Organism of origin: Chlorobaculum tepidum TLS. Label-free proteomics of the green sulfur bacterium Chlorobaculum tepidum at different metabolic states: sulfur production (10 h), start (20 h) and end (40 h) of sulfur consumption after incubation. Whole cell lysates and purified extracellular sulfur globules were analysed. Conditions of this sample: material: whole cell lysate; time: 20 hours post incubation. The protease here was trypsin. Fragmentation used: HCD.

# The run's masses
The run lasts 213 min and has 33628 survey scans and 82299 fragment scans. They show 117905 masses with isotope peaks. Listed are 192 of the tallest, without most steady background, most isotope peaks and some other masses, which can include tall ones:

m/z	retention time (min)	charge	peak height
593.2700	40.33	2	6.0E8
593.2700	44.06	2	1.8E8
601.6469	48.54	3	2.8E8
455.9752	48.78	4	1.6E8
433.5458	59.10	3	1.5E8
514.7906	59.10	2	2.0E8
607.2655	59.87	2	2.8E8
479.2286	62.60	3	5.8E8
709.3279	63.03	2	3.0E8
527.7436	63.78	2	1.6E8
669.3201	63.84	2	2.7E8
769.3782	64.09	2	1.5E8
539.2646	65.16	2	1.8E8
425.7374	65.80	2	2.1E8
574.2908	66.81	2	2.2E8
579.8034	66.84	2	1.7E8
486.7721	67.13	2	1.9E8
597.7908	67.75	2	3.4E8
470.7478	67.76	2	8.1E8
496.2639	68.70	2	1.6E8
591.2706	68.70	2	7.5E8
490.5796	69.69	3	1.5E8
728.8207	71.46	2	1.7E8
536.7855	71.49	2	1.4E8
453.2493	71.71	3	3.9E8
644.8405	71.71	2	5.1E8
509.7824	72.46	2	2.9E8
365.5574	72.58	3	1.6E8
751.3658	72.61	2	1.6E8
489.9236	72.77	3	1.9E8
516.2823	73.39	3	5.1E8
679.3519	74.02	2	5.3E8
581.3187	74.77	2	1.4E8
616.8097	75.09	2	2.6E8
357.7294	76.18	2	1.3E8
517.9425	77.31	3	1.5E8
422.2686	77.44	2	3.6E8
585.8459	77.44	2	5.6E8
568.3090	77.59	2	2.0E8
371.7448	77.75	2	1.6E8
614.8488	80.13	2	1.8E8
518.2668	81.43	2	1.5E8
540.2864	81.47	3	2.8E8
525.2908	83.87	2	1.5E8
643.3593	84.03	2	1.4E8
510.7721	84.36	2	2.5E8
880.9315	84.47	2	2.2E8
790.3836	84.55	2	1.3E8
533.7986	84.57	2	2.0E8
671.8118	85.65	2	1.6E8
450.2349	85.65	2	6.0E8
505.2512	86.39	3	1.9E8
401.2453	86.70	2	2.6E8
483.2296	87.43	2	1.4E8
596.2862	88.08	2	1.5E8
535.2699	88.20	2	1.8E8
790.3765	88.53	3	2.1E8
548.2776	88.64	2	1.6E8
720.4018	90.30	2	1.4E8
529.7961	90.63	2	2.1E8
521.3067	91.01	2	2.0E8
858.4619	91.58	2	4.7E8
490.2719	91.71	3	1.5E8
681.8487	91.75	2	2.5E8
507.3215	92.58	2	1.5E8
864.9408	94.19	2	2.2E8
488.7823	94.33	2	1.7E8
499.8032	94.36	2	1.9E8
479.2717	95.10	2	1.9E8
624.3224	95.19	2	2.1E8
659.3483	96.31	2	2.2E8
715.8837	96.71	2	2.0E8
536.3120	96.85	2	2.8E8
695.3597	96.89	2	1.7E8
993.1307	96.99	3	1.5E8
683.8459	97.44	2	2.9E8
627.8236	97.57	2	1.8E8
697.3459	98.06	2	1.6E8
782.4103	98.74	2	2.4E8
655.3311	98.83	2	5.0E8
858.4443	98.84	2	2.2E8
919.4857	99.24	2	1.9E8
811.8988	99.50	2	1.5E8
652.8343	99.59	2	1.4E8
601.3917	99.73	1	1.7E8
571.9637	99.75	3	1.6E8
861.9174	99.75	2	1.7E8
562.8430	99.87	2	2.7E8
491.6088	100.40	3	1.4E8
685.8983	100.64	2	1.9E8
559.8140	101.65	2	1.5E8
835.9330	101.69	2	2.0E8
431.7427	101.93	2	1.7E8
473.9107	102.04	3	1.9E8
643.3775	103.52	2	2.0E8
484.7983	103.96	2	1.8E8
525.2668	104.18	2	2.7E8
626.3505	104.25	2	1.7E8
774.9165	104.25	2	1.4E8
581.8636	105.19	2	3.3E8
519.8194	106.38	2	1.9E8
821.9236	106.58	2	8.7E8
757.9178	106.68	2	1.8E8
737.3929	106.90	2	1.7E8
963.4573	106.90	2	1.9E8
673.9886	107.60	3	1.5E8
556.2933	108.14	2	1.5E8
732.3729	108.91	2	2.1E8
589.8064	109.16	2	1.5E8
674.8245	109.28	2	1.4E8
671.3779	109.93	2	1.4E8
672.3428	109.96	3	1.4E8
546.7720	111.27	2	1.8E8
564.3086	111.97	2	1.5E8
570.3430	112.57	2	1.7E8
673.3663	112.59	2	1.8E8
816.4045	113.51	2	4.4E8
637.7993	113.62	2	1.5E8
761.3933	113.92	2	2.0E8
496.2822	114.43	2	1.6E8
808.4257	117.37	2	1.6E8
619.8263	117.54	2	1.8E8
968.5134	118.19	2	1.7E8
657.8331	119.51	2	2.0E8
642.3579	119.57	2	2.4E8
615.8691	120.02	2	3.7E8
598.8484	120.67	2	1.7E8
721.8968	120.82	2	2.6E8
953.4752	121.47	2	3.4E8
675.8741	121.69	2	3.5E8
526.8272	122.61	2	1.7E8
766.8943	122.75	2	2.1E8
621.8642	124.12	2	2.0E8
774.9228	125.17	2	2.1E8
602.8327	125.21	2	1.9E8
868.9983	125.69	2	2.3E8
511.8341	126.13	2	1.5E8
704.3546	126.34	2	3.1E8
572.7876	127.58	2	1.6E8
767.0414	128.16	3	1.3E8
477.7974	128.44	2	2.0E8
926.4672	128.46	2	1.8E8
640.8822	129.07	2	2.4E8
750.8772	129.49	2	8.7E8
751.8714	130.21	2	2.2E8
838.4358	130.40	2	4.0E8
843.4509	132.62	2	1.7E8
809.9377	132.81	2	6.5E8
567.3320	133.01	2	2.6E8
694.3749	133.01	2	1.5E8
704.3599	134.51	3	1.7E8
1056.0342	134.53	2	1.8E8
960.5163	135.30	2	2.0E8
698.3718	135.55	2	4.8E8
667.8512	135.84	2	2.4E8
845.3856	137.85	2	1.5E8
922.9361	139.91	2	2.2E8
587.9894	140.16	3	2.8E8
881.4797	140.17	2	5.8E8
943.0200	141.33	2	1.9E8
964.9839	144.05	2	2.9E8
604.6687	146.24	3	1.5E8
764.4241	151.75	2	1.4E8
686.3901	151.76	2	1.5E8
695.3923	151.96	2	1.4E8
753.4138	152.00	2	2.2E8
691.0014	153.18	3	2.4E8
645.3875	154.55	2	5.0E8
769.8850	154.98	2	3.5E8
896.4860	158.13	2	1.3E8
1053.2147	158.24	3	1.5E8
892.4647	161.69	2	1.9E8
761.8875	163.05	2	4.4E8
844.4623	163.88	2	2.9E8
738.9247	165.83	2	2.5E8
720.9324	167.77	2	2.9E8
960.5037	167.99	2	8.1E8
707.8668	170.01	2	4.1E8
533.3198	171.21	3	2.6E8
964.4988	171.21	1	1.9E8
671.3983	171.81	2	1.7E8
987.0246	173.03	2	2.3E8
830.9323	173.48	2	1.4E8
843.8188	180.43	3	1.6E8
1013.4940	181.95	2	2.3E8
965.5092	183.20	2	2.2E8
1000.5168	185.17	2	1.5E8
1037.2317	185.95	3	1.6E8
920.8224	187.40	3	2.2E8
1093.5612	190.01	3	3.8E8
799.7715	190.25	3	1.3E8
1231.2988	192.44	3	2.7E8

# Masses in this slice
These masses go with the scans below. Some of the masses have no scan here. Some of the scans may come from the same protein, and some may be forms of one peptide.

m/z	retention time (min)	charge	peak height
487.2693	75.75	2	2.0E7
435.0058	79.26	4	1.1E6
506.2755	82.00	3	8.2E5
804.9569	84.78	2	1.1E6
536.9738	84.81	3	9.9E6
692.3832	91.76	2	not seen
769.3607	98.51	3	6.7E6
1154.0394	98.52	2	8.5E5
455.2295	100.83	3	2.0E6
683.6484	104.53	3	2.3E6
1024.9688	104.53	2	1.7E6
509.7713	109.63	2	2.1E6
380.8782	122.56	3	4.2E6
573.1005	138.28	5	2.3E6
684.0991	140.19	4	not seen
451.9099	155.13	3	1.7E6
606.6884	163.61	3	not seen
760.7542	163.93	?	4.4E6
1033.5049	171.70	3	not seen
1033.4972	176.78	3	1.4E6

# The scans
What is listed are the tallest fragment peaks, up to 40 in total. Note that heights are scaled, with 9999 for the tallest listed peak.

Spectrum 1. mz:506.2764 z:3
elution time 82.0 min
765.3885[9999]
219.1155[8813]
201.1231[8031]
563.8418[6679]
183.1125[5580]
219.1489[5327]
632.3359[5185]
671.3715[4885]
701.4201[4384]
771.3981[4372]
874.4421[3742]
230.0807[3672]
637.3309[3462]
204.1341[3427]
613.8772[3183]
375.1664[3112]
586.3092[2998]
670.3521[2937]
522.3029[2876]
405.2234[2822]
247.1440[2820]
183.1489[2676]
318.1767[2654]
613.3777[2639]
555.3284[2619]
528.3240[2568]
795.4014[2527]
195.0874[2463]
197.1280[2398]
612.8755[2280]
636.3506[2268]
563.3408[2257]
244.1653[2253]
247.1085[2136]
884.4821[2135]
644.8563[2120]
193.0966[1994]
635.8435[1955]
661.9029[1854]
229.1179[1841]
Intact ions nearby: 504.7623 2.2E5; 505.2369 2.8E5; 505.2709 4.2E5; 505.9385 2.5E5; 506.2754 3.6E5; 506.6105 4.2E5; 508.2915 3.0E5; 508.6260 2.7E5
Putative peptide: VFVGEWKPSDKPK (90%)
Marked peaks: y2 +PK = 244.1653, y6 = 671.3715, y10^2 = 586.3092, y11^2 +V = 635.8435, b2 +VF = 247.1440, b11^2 = 637.3309, a2 = 219.1489, y11^2 isotope = 636.3506

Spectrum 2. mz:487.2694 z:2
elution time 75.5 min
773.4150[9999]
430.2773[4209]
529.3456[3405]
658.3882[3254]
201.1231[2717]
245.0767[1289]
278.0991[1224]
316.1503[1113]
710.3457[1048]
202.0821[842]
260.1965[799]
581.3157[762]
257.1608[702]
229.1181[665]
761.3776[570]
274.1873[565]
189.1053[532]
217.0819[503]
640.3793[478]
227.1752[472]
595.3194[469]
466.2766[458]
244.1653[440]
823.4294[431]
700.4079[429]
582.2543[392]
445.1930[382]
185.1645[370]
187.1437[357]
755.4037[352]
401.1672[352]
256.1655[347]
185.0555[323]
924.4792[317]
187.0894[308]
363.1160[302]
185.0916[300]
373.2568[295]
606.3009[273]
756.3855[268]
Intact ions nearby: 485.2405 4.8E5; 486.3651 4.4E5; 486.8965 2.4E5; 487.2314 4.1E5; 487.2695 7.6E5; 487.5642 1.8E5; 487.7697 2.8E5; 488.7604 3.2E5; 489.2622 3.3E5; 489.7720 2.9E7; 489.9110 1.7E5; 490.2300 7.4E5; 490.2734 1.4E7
Putative peptide: SLDEVGVVR (99%)
Marked peaks: y2 +VR = 274.1873, y3 +V = 373.2568, y4 +G = 430.2773, y5 +V = 529.3456, y6 +E = 658.3882, y7 +D = 773.4150, b2 +SL = 201.1231, b3 +D = 316.1503, b4 +E = 445.1930, y2-NH3 = 257.1608, y6-H2O = 640.3793, y7-H2O = 755.4037, y7-NH3 = 756.3855, DE-CO internal = 217.0819, LD internal = 229.1181, DE internal = 245.0767, VGV internal = 256.1655, DEVG internal = 401.1672

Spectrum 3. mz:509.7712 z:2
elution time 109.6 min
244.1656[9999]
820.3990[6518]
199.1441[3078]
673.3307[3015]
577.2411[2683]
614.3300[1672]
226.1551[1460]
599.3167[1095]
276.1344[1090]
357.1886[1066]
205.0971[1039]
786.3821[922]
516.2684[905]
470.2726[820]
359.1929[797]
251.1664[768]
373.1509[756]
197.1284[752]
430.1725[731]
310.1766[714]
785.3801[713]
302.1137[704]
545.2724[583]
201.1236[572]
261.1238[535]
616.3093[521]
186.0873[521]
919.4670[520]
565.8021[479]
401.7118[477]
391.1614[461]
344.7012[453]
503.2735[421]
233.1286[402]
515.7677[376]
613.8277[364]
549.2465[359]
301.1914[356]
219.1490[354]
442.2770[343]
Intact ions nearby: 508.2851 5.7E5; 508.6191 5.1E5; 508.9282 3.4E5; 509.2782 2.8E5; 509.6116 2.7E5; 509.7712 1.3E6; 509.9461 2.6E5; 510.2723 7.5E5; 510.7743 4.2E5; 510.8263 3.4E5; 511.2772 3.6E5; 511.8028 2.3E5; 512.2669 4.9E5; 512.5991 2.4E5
Putative peptide: VVFGAWDPK (99%)
Marked peaks: y2 +PK = 244.1656, y3 +D = 359.1929, y4 +W = 545.2724, y5 +A = 616.3093, y6 +G = 673.3307, y7 +F = 820.3990, y8 +V = 919.4670, b2 +VV = 199.1441, y2-H2O = 226.1551, FG internal = 205.0971, FGA internal = 276.1344, WD internal = 302.1137, AWD internal = 373.1509, GAWD internal = 430.1725

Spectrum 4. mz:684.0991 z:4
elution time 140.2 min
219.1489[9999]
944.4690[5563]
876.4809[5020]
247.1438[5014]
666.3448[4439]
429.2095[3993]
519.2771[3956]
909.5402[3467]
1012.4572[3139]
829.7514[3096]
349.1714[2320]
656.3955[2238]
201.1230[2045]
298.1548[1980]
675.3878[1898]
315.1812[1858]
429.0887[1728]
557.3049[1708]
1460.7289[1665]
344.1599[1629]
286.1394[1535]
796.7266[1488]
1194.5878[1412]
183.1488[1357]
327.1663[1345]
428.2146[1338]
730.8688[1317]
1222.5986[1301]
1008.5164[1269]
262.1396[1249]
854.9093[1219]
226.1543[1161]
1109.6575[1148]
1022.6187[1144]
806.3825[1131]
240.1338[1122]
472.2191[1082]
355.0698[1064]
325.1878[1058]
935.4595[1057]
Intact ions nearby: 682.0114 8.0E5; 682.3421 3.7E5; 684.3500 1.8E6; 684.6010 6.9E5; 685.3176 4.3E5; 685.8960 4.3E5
Against scan 1, the neutral mass is about 1216.56 Da heavier. The peaks in common include scan 1's b2. Shifted by that mass, divided by the ion's charge: scan 1's y2 to 1460.7289 (y13 here), y10^2 to 1194.5878 (y21^2 here).
Putative peptide: VFVGEWKPSDKPKDEDPLFGLSDK (90%)
Marked peaks: y2 +DK = 262.1396, y3 +S = 349.1714, y5 +GL = 519.2771, y6 +F = 666.3448, y8 +PL = 876.4809, y13 = 1460.7289, y13^2 = 730.8688, y17^2 = 944.4690, y18^2 +K = 1008.5164, y21^2 +GEW = 1194.5878, y21^3 = 796.7266, y22^3 +V = 829.7514, b2 +VF = 247.1438, y17-H2O^2 = 935.4595, a2 = 219.1489, LS internal = 201.1230, KP internal = 226.1543, VGE internal = 286.1394, WK internal = 315.1812, KPSD internal = 428.2146, VGEW internal = 472.2191

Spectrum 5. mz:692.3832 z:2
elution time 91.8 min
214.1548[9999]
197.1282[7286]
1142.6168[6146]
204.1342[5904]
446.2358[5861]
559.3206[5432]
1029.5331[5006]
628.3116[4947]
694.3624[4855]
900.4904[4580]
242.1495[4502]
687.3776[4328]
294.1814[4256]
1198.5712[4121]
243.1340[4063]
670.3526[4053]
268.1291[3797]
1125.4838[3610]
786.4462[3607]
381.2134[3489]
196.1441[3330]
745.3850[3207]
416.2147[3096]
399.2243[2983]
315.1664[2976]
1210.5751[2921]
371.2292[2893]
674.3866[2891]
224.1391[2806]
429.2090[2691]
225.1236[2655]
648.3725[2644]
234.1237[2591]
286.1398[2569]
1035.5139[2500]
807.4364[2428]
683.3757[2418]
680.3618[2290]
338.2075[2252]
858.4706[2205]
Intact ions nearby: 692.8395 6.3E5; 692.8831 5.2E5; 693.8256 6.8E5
Putative peptide: QLLENVQLNQGK (99%)
Marked peaks: y2 +GK = 204.1342, y4 +NQ = 446.2358, y5 +L = 559.3206, y6 +Q = 687.3776, y7 +V = 786.4462, y8 +N = 900.4904, y9 +E = 1029.5331, y10 +L = 1142.6168, b2 +QL = 242.1495, y3-NH3 = 315.1664, y4-NH3 = 429.2090, y6-NH3 = 670.3526, b2-H2O = 224.1391, b2-NH3 = 225.1236, b3-NH3 = 338.2075, b6-NH3 = 680.3618, b7-H2O = 807.4364, a2 = 214.1548, parent-H2O^2 = 683.3757, LE internal = 243.1340

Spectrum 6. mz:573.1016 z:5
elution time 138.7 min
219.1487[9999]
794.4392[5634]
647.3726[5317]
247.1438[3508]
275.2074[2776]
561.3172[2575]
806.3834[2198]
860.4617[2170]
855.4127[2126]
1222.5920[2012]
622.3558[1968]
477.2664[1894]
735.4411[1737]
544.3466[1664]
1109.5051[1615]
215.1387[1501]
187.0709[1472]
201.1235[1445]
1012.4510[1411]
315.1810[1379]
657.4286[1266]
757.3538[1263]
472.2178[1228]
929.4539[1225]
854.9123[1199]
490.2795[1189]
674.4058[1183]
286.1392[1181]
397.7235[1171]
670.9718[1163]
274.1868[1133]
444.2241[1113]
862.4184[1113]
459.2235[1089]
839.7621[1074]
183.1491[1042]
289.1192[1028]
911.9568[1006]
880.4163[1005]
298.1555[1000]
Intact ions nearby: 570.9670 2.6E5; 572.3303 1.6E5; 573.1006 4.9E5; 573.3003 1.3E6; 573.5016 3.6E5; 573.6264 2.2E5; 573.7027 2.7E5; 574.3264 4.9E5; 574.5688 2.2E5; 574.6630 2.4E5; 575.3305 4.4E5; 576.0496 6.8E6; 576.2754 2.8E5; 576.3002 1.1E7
Compared with scan 4, this peptide measures about 128.10 Da heavier. Shared peaks include scan 4's b2. Moved by the same mass: that scan's y3 to 477.2664 (y4 here), y5 to 647.3726 (y6 here), y6 to 794.4392 (y7 here).
Putative peptide: VFVGEWKPSDKPKDEDPLFGLSDKK (90%)
Marked peaks: y2 +KK = 275.2074, y4 +SD = 477.2664, y6 +GL = 647.3726, y7 +F = 794.4392, y7^2 = 397.7235, b2 +VF = 247.1438, b16^2 = 929.4539, y6-H2O^2 = 315.1810, a2 = 219.1487, LS internal = 201.1235, EWK internal = 444.2241, VGEW internal = 472.2178
Probably co-isolated: EGVDAIAAMLR/2 at m/z 573.30, with b2 = 187.0709, b3 = 286.1392, y4 = 490.2795, y5 = 561.3172, y6 = 674.4058, y8 = 860.4617

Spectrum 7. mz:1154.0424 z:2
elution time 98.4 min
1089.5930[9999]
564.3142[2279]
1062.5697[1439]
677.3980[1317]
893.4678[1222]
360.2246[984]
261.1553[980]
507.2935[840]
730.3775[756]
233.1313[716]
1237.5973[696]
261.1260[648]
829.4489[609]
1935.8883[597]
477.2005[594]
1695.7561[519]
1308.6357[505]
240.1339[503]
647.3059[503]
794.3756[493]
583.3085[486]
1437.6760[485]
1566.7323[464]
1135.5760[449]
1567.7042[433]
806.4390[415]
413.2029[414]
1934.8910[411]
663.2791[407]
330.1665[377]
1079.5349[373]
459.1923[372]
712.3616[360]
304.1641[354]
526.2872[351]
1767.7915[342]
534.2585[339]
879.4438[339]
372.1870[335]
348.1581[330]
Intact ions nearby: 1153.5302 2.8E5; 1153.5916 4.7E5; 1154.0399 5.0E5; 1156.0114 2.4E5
Putative peptide: EKNPAAEEEASAAENQYWIR as its M+1 isotope (90%)
Marked peaks: y6 = 879.4438, y8 +AE = 1079.5349, y10 +SA = 1237.5973, y11 +A = 1308.6357, y12 +E = 1437.6760, y13 +E = 1566.7323, y14 +E = 1695.7561, y17 +PAA = 1934.8910, b3 +EKN = 372.1870, b2-H2O = 240.1339, y17 isotope = 1935.8883

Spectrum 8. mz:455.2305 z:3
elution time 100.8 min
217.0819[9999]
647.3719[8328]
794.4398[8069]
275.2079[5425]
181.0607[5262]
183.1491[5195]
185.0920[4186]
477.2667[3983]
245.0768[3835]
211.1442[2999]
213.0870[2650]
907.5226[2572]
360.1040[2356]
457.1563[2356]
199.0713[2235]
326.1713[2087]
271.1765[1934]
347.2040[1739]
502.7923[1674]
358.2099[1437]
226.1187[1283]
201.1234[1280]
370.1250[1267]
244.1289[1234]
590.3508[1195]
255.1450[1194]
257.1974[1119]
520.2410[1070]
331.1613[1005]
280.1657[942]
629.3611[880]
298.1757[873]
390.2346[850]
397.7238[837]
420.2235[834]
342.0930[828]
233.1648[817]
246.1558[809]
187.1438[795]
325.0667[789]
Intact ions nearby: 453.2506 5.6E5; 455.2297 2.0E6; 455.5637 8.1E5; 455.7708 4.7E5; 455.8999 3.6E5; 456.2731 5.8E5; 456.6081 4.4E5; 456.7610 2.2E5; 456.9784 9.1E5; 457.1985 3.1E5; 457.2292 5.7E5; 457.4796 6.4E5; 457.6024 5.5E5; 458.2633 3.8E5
Against scan 6, this peptide measures about 1497.80 Da lighter. Recurring here: scan 6's y2, y4, y6, y7 and y7^2.
Putative peptide: DEDPLFGLSDKK (99%)
Marked peaks: y2 +KK = 275.2079, y3 +D = 390.2346, y4 +S = 477.2667, y5 +L = 590.3508, y6 +G = 647.3719, y7 +F = 794.4398, y7^2 = 397.7238, y8 +L = 907.5226, y9^2 +P = 502.7923, b2 +DE = 245.0768, b3 +D = 360.1040, b4 +P = 457.1563, y2-H2O = 257.1974, y6-H2O = 629.3611, b3-H2O = 342.0930, a2 = 217.0819, PL-CO internal = 183.1491, DP-CO internal = 185.0920, LS internal = 201.1234, PL internal = 211.1442, DP internal = 213.0870, DK internal = 244.1289, DPL internal = 326.1713, SDK internal = 331.1613, PLF internal = 358.2099

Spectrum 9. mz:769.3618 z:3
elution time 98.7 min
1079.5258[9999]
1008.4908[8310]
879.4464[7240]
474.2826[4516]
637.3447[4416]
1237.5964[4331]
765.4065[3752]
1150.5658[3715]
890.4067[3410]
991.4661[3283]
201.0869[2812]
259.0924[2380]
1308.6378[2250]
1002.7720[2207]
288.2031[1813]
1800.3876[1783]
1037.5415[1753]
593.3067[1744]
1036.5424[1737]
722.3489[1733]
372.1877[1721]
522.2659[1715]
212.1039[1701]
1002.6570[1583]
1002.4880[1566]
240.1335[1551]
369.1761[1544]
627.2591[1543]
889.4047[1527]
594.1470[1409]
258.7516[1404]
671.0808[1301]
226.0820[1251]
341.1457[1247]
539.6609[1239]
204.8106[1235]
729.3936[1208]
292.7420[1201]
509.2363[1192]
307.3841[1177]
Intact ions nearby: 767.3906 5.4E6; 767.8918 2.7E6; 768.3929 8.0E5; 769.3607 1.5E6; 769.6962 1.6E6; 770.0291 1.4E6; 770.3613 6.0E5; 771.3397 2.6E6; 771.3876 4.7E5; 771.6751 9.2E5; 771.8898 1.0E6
Putative peptide: EKNPAAEEEASAAENQYWIR (99%)
Marked peaks: y2 +IR = 288.2031, y3 +W = 474.2826, y4 +Y = 637.3447, y5 +Q = 765.4065, y6 +N = 879.4464, y7 +E = 1008.4908, y8 +A = 1079.5258, y9 +A = 1150.5658, y10 +S = 1237.5964, y11 +A = 1308.6378, b3 +EKN = 372.1877, y7-NH3 = 991.4661, b2-H2O = 240.1335, b5-H2O = 522.2659, b6-H2O = 593.3067, b7-H2O = 722.3489, AE internal = 201.0869, NP internal = 212.1039, EE internal = 259.0924, PAAE internal = 369.1761, PAAEEE internal = 627.2591

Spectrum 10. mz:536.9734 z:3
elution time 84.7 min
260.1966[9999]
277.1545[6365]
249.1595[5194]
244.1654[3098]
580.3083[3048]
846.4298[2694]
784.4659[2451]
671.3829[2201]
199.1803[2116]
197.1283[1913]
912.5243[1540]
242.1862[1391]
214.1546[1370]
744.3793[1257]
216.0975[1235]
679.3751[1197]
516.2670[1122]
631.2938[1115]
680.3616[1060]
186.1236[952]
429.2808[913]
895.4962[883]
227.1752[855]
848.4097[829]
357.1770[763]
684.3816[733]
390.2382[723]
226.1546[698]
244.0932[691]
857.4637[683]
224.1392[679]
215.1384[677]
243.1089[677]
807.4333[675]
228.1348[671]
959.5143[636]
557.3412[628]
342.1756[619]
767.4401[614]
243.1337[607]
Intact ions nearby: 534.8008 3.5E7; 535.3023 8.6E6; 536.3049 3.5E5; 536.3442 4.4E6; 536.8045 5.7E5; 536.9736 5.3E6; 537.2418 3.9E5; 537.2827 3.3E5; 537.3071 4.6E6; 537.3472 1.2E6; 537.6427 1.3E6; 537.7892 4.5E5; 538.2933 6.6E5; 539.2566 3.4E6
Compared with scan 5, the neutral mass is about 225.15 Da heavier. Shifted by that mass: scan 5's y2 to 429.2808 (y4 here), y4 to 671.3829 (y6 here), y5 to 784.4659 (y7 here), y6 to 912.5243 (y8 here).
Putative peptide: QLLENVQLNQGKPK (99%)
Marked peaks: y2 +PK = 244.1654, y4 +GK = 429.2808, y5 +Q = 557.3412, y6 +N = 671.3829, y7 +L = 784.4659, y8 +Q = 912.5243, y12^2 = 684.3816, y2-H2O = 226.1546, y7-NH3 = 767.4401, y8-NH3 = 895.4962, b2-H2O = 224.1392, b5-H2O = 580.3083, b6-H2O = 679.3751, b6-NH3 = 680.3616, b7-H2O = 807.4333, a2 = 214.1546, NVQ internal = 342.1756, LEN internal = 357.1770

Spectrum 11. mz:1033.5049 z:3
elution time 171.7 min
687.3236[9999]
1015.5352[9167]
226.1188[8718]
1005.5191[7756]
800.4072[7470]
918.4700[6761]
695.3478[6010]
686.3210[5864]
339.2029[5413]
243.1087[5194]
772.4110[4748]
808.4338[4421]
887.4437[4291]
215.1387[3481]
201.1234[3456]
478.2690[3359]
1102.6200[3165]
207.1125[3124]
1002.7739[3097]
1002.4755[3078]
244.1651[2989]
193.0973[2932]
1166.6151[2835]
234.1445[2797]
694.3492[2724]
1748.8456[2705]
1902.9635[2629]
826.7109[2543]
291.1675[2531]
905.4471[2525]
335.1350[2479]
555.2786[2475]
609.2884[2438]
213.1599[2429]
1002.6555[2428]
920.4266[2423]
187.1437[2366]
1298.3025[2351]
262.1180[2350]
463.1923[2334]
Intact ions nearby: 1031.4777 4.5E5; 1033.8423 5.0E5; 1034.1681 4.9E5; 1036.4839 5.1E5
Putative peptide: GYNQVETLSDATAHAEMIALTSAM[Oxidation]ATIGSK as its M+1 isotope (60%); else none of these (40%)
Marked peaks: y2 +SK = 234.1445, y3 +G = 291.1675, y12 = 1166.6151, b3 +GYN = 335.1350, b4 +Q = 463.1923, b8 = 905.4471, y12-CH4SO = 1102.6200, y19-NH3 = 1902.9635, a2 = 193.0973

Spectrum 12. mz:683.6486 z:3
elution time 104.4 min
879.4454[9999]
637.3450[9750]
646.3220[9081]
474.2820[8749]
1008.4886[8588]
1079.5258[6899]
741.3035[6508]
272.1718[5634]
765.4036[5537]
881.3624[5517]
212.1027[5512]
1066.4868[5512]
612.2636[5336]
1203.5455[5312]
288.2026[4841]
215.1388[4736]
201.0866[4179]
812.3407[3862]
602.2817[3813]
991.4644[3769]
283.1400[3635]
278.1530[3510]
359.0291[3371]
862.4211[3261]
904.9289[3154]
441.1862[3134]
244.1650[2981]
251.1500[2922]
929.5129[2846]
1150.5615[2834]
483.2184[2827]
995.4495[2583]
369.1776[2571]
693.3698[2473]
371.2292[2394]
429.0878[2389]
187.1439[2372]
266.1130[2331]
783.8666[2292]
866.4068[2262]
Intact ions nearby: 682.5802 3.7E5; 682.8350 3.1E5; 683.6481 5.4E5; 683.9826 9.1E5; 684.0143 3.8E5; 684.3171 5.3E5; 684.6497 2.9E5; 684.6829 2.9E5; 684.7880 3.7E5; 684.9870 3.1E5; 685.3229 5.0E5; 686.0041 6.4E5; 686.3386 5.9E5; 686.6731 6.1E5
Against scan 9, the neutral mass is about 257.14 Da lighter. The peaks in common include scan 9's y2, y3, y4, y5, y6, y7, y8 and y9.
Putative peptide: NPAAEEEASAAENQYWIR (99%)
Marked peaks: y2 +IR = 288.2026, y3 +W = 474.2820, y4 +Y = 637.3450, y5 +Q = 765.4036, y6 +N = 879.4454, y7 +E = 1008.4886, y8 +A = 1079.5258, y9 +A = 1150.5615, y13^2 = 783.8666, b2 +NP = 212.1027, b3 +A = 283.1400, b5 +AE = 483.2184, b6 +E = 612.2636, b7 +E = 741.3035, b8 +A = 812.3407, y6-NH3 = 862.4211, y7-NH3 = 991.4644, b3-NH3 = 266.1130, b9-H2O = 881.3624, AE internal = 201.0866, PAAE internal = 369.1776

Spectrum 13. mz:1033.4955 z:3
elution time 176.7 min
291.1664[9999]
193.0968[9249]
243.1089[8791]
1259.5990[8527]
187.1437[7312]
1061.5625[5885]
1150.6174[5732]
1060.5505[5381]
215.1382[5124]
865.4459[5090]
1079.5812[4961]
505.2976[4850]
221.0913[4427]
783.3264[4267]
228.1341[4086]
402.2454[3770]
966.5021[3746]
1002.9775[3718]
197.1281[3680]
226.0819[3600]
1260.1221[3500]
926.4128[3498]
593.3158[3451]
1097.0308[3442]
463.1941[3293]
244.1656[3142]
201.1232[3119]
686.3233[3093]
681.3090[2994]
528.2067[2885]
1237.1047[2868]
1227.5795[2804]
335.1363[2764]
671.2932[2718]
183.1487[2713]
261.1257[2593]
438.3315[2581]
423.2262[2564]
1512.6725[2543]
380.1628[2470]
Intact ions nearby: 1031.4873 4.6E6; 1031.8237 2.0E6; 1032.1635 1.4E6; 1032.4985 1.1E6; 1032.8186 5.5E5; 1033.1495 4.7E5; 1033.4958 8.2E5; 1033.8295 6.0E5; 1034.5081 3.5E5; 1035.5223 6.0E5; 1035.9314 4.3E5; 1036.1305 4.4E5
Putative peptide: GYNQVETLSDATAHAEM[Oxidation]IALTSAMATIGSK as its M+1 isotope (85%); else none of these (15%)
Marked peaks: y3 +GSK = 291.1664, y5 +TI = 505.2976, y9 = 865.4459, y10 +T = 966.5021, y11 +L = 1079.5812, y12 +A = 1150.6174, y22^2 = 1097.0308, b2 +GY = 221.0913, b3 +N = 335.1363, b4 +Q = 463.1941, y11-H2O = 1061.5625, y25-H2O^2 = 1259.5990, y25-NH3^2 = 1260.1221, a2 = 193.0968, TL-CO internal = 187.1437, TL-H2O internal = 197.1281, LS internal = 201.1232, TL internal = 215.1382, QV internal = 228.1341, NQ internal = 243.1089, M[Oxidation]I internal = 261.1257

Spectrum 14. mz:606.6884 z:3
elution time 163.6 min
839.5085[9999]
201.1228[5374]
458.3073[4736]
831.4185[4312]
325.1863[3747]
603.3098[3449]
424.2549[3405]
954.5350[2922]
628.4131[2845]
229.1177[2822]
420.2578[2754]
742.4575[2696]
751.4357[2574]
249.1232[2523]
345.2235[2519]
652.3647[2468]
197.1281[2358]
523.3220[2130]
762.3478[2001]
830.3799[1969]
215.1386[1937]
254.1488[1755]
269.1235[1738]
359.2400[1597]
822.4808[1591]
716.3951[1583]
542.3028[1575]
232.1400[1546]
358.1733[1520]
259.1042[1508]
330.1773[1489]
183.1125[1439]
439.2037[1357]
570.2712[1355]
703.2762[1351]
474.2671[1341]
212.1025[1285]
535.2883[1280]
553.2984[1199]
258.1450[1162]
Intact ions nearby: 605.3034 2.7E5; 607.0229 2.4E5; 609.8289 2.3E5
Putative peptide: EVPVGAVVLDPNGLIIGR (99%)
Marked peaks: y2 +GR = 232.1400, y3 +I = 345.2235, y4 +I = 458.3073, y6 +GL = 628.4131, y7 +N = 742.4575, y8 +P = 839.5085, y8^2 = 420.2578, y9 +D = 954.5350, b2 +EV = 229.1177, b6 = 553.2984, b7 +V = 652.3647, b8 +V = 751.4357, y8-NH3 = 822.4808, b6-H2O = 535.2883, a2 = 201.1228, VP internal = 197.1281, PN internal = 212.1025, PVG internal = 254.1488, PNG internal = 269.1235, PVGA internal = 325.1863, PVGAV internal = 424.2549, PVGAVV internal = 523.3220

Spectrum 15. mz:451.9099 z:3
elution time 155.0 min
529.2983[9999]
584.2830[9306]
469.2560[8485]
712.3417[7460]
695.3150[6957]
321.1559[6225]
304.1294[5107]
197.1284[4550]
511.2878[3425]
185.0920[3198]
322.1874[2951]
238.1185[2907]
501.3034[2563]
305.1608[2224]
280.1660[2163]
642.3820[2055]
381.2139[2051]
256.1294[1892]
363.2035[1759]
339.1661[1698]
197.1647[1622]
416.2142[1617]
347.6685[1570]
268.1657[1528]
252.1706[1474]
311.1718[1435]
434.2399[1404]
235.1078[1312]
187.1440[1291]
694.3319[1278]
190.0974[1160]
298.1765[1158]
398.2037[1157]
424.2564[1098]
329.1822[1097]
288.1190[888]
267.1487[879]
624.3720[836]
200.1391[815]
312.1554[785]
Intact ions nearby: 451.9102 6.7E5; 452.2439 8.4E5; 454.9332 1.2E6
Putative peptide: KAESLLQDFFR (99%)
Marked peaks: y2 +FR = 322.1874, y3 +F = 469.2560, y4 +D = 584.2830, y5 +Q = 712.3417, b2 +KA = 200.1391, b3 +E = 329.1822, b4 +S = 416.2142, b5 +L = 529.2983, b6 +L = 642.3820, y2-NH3 = 305.1608, y5-H2O = 694.3319, y5-NH3 = 695.3150, y5-H2O^2 = 347.6685, b3-H2O = 311.1718, b3-NH3 = 312.1554, b4-H2O = 398.2037, b5-H2O = 511.2878, b6-H2O = 624.3720, a5 = 501.3034, AES internal = 288.1190

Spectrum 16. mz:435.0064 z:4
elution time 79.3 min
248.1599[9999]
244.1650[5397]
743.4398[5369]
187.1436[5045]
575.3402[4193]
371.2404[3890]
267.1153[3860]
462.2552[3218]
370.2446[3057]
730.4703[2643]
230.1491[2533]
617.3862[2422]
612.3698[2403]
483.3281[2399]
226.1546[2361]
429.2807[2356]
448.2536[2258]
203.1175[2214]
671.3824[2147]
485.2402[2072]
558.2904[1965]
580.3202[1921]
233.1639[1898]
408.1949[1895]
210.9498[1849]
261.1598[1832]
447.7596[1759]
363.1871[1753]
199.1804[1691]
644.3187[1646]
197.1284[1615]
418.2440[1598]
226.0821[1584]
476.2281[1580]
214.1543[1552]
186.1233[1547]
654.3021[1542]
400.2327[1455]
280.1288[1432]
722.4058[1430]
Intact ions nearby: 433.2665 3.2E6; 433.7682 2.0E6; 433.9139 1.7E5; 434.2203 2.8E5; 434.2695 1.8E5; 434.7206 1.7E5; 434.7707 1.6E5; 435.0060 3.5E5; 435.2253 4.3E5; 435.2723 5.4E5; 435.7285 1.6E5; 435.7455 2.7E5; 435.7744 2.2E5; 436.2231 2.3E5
Compared with scan 10, this peptide measures about 128.10 Da heavier. Shared peaks include that scan's y2, y4 and y6.
Putative peptide: KQLLENVQLNQGKPK (90%)
Marked peaks: y2 +PK = 244.1650, y4 +GK = 429.2807, y6 +NQ = 671.3824, b3 +KQL = 370.2446, b4 +L = 483.3281, b5 +E = 612.3698, y2-H2O = 226.1546, y8-NH3^2 = 448.2536, b4-H2O^2 = 233.1639

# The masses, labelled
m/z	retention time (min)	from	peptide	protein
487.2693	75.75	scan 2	SLDEVGVVR	Uncharacterized protein (Q8KB69)
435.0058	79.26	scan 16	KQLLENVQLNQGKPK	Uncharacterized protein (Q8KB69)
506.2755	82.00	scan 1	VFVGEWKPSDKPK	Uncharacterized protein (Q8KB69)
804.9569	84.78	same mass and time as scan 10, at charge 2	QLLENVQLNQGKPK	Uncharacterized protein (Q8KB69)
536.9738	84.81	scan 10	QLLENVQLNQGKPK	Uncharacterized protein (Q8KB69)
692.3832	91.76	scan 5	QLLENVQLNQGK	Uncharacterized protein (Q8KB69)
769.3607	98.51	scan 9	EKNPAAEEEASAAENQYWIR	Uncharacterized protein (Q8KB69)
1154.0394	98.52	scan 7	EKNPAAEEEASAAENQYWIR as its M+1 isotope	Uncharacterized protein (Q8KB69)
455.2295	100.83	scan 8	DEDPLFGLSDKK	Uncharacterized protein (Q8KB69)
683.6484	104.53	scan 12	NPAAEEEASAAENQYWIR	Uncharacterized protein (Q8KB69)
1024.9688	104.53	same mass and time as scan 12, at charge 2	NPAAEEEASAAENQYWIR	Uncharacterized protein (Q8KB69)
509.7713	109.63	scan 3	VVFGAWDPK	tadA
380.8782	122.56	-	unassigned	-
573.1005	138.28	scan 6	VFVGEWKPSDKPKDEDPLFGLSDKK	Uncharacterized protein (Q8KB69)
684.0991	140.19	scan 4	VFVGEWKPSDKPKDEDPLFGLSDK	Uncharacterized protein (Q8KB69)
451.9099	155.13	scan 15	KAESLLQDFFR	tadA
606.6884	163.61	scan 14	EVPVGAVVLDPNGLIIGR	tadA
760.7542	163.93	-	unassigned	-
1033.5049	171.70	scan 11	GYNQVETLSDATAHAEMIALTSAM[Oxidation]ATIGSK as its M+1 isotope (uncertain)	tadA, if the peptide is right
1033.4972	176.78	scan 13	GYNQVETLSDATAHAEM[Oxidation]IALTSAMATIGSK as its M+1 isotope	tadA

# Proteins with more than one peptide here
- Scans 1, 2, 4, 5, 6, 7, 8, 9, 10, 12 and 16: 10 peptides of Uncharacterized protein (CT1920, Q8KB69). These scans cover residues 31-55, 58-77, 127-135 and 157-171 of its 186 residues.
- Scans 3, 13, 14 and 15: 4 peptides of tRNA-specific adenosine deaminase (tadA, Q8KFE6). These scans cover residues 23-70, 99-107 and 137-147 of its 152 residues. Scan 11 may belong here too.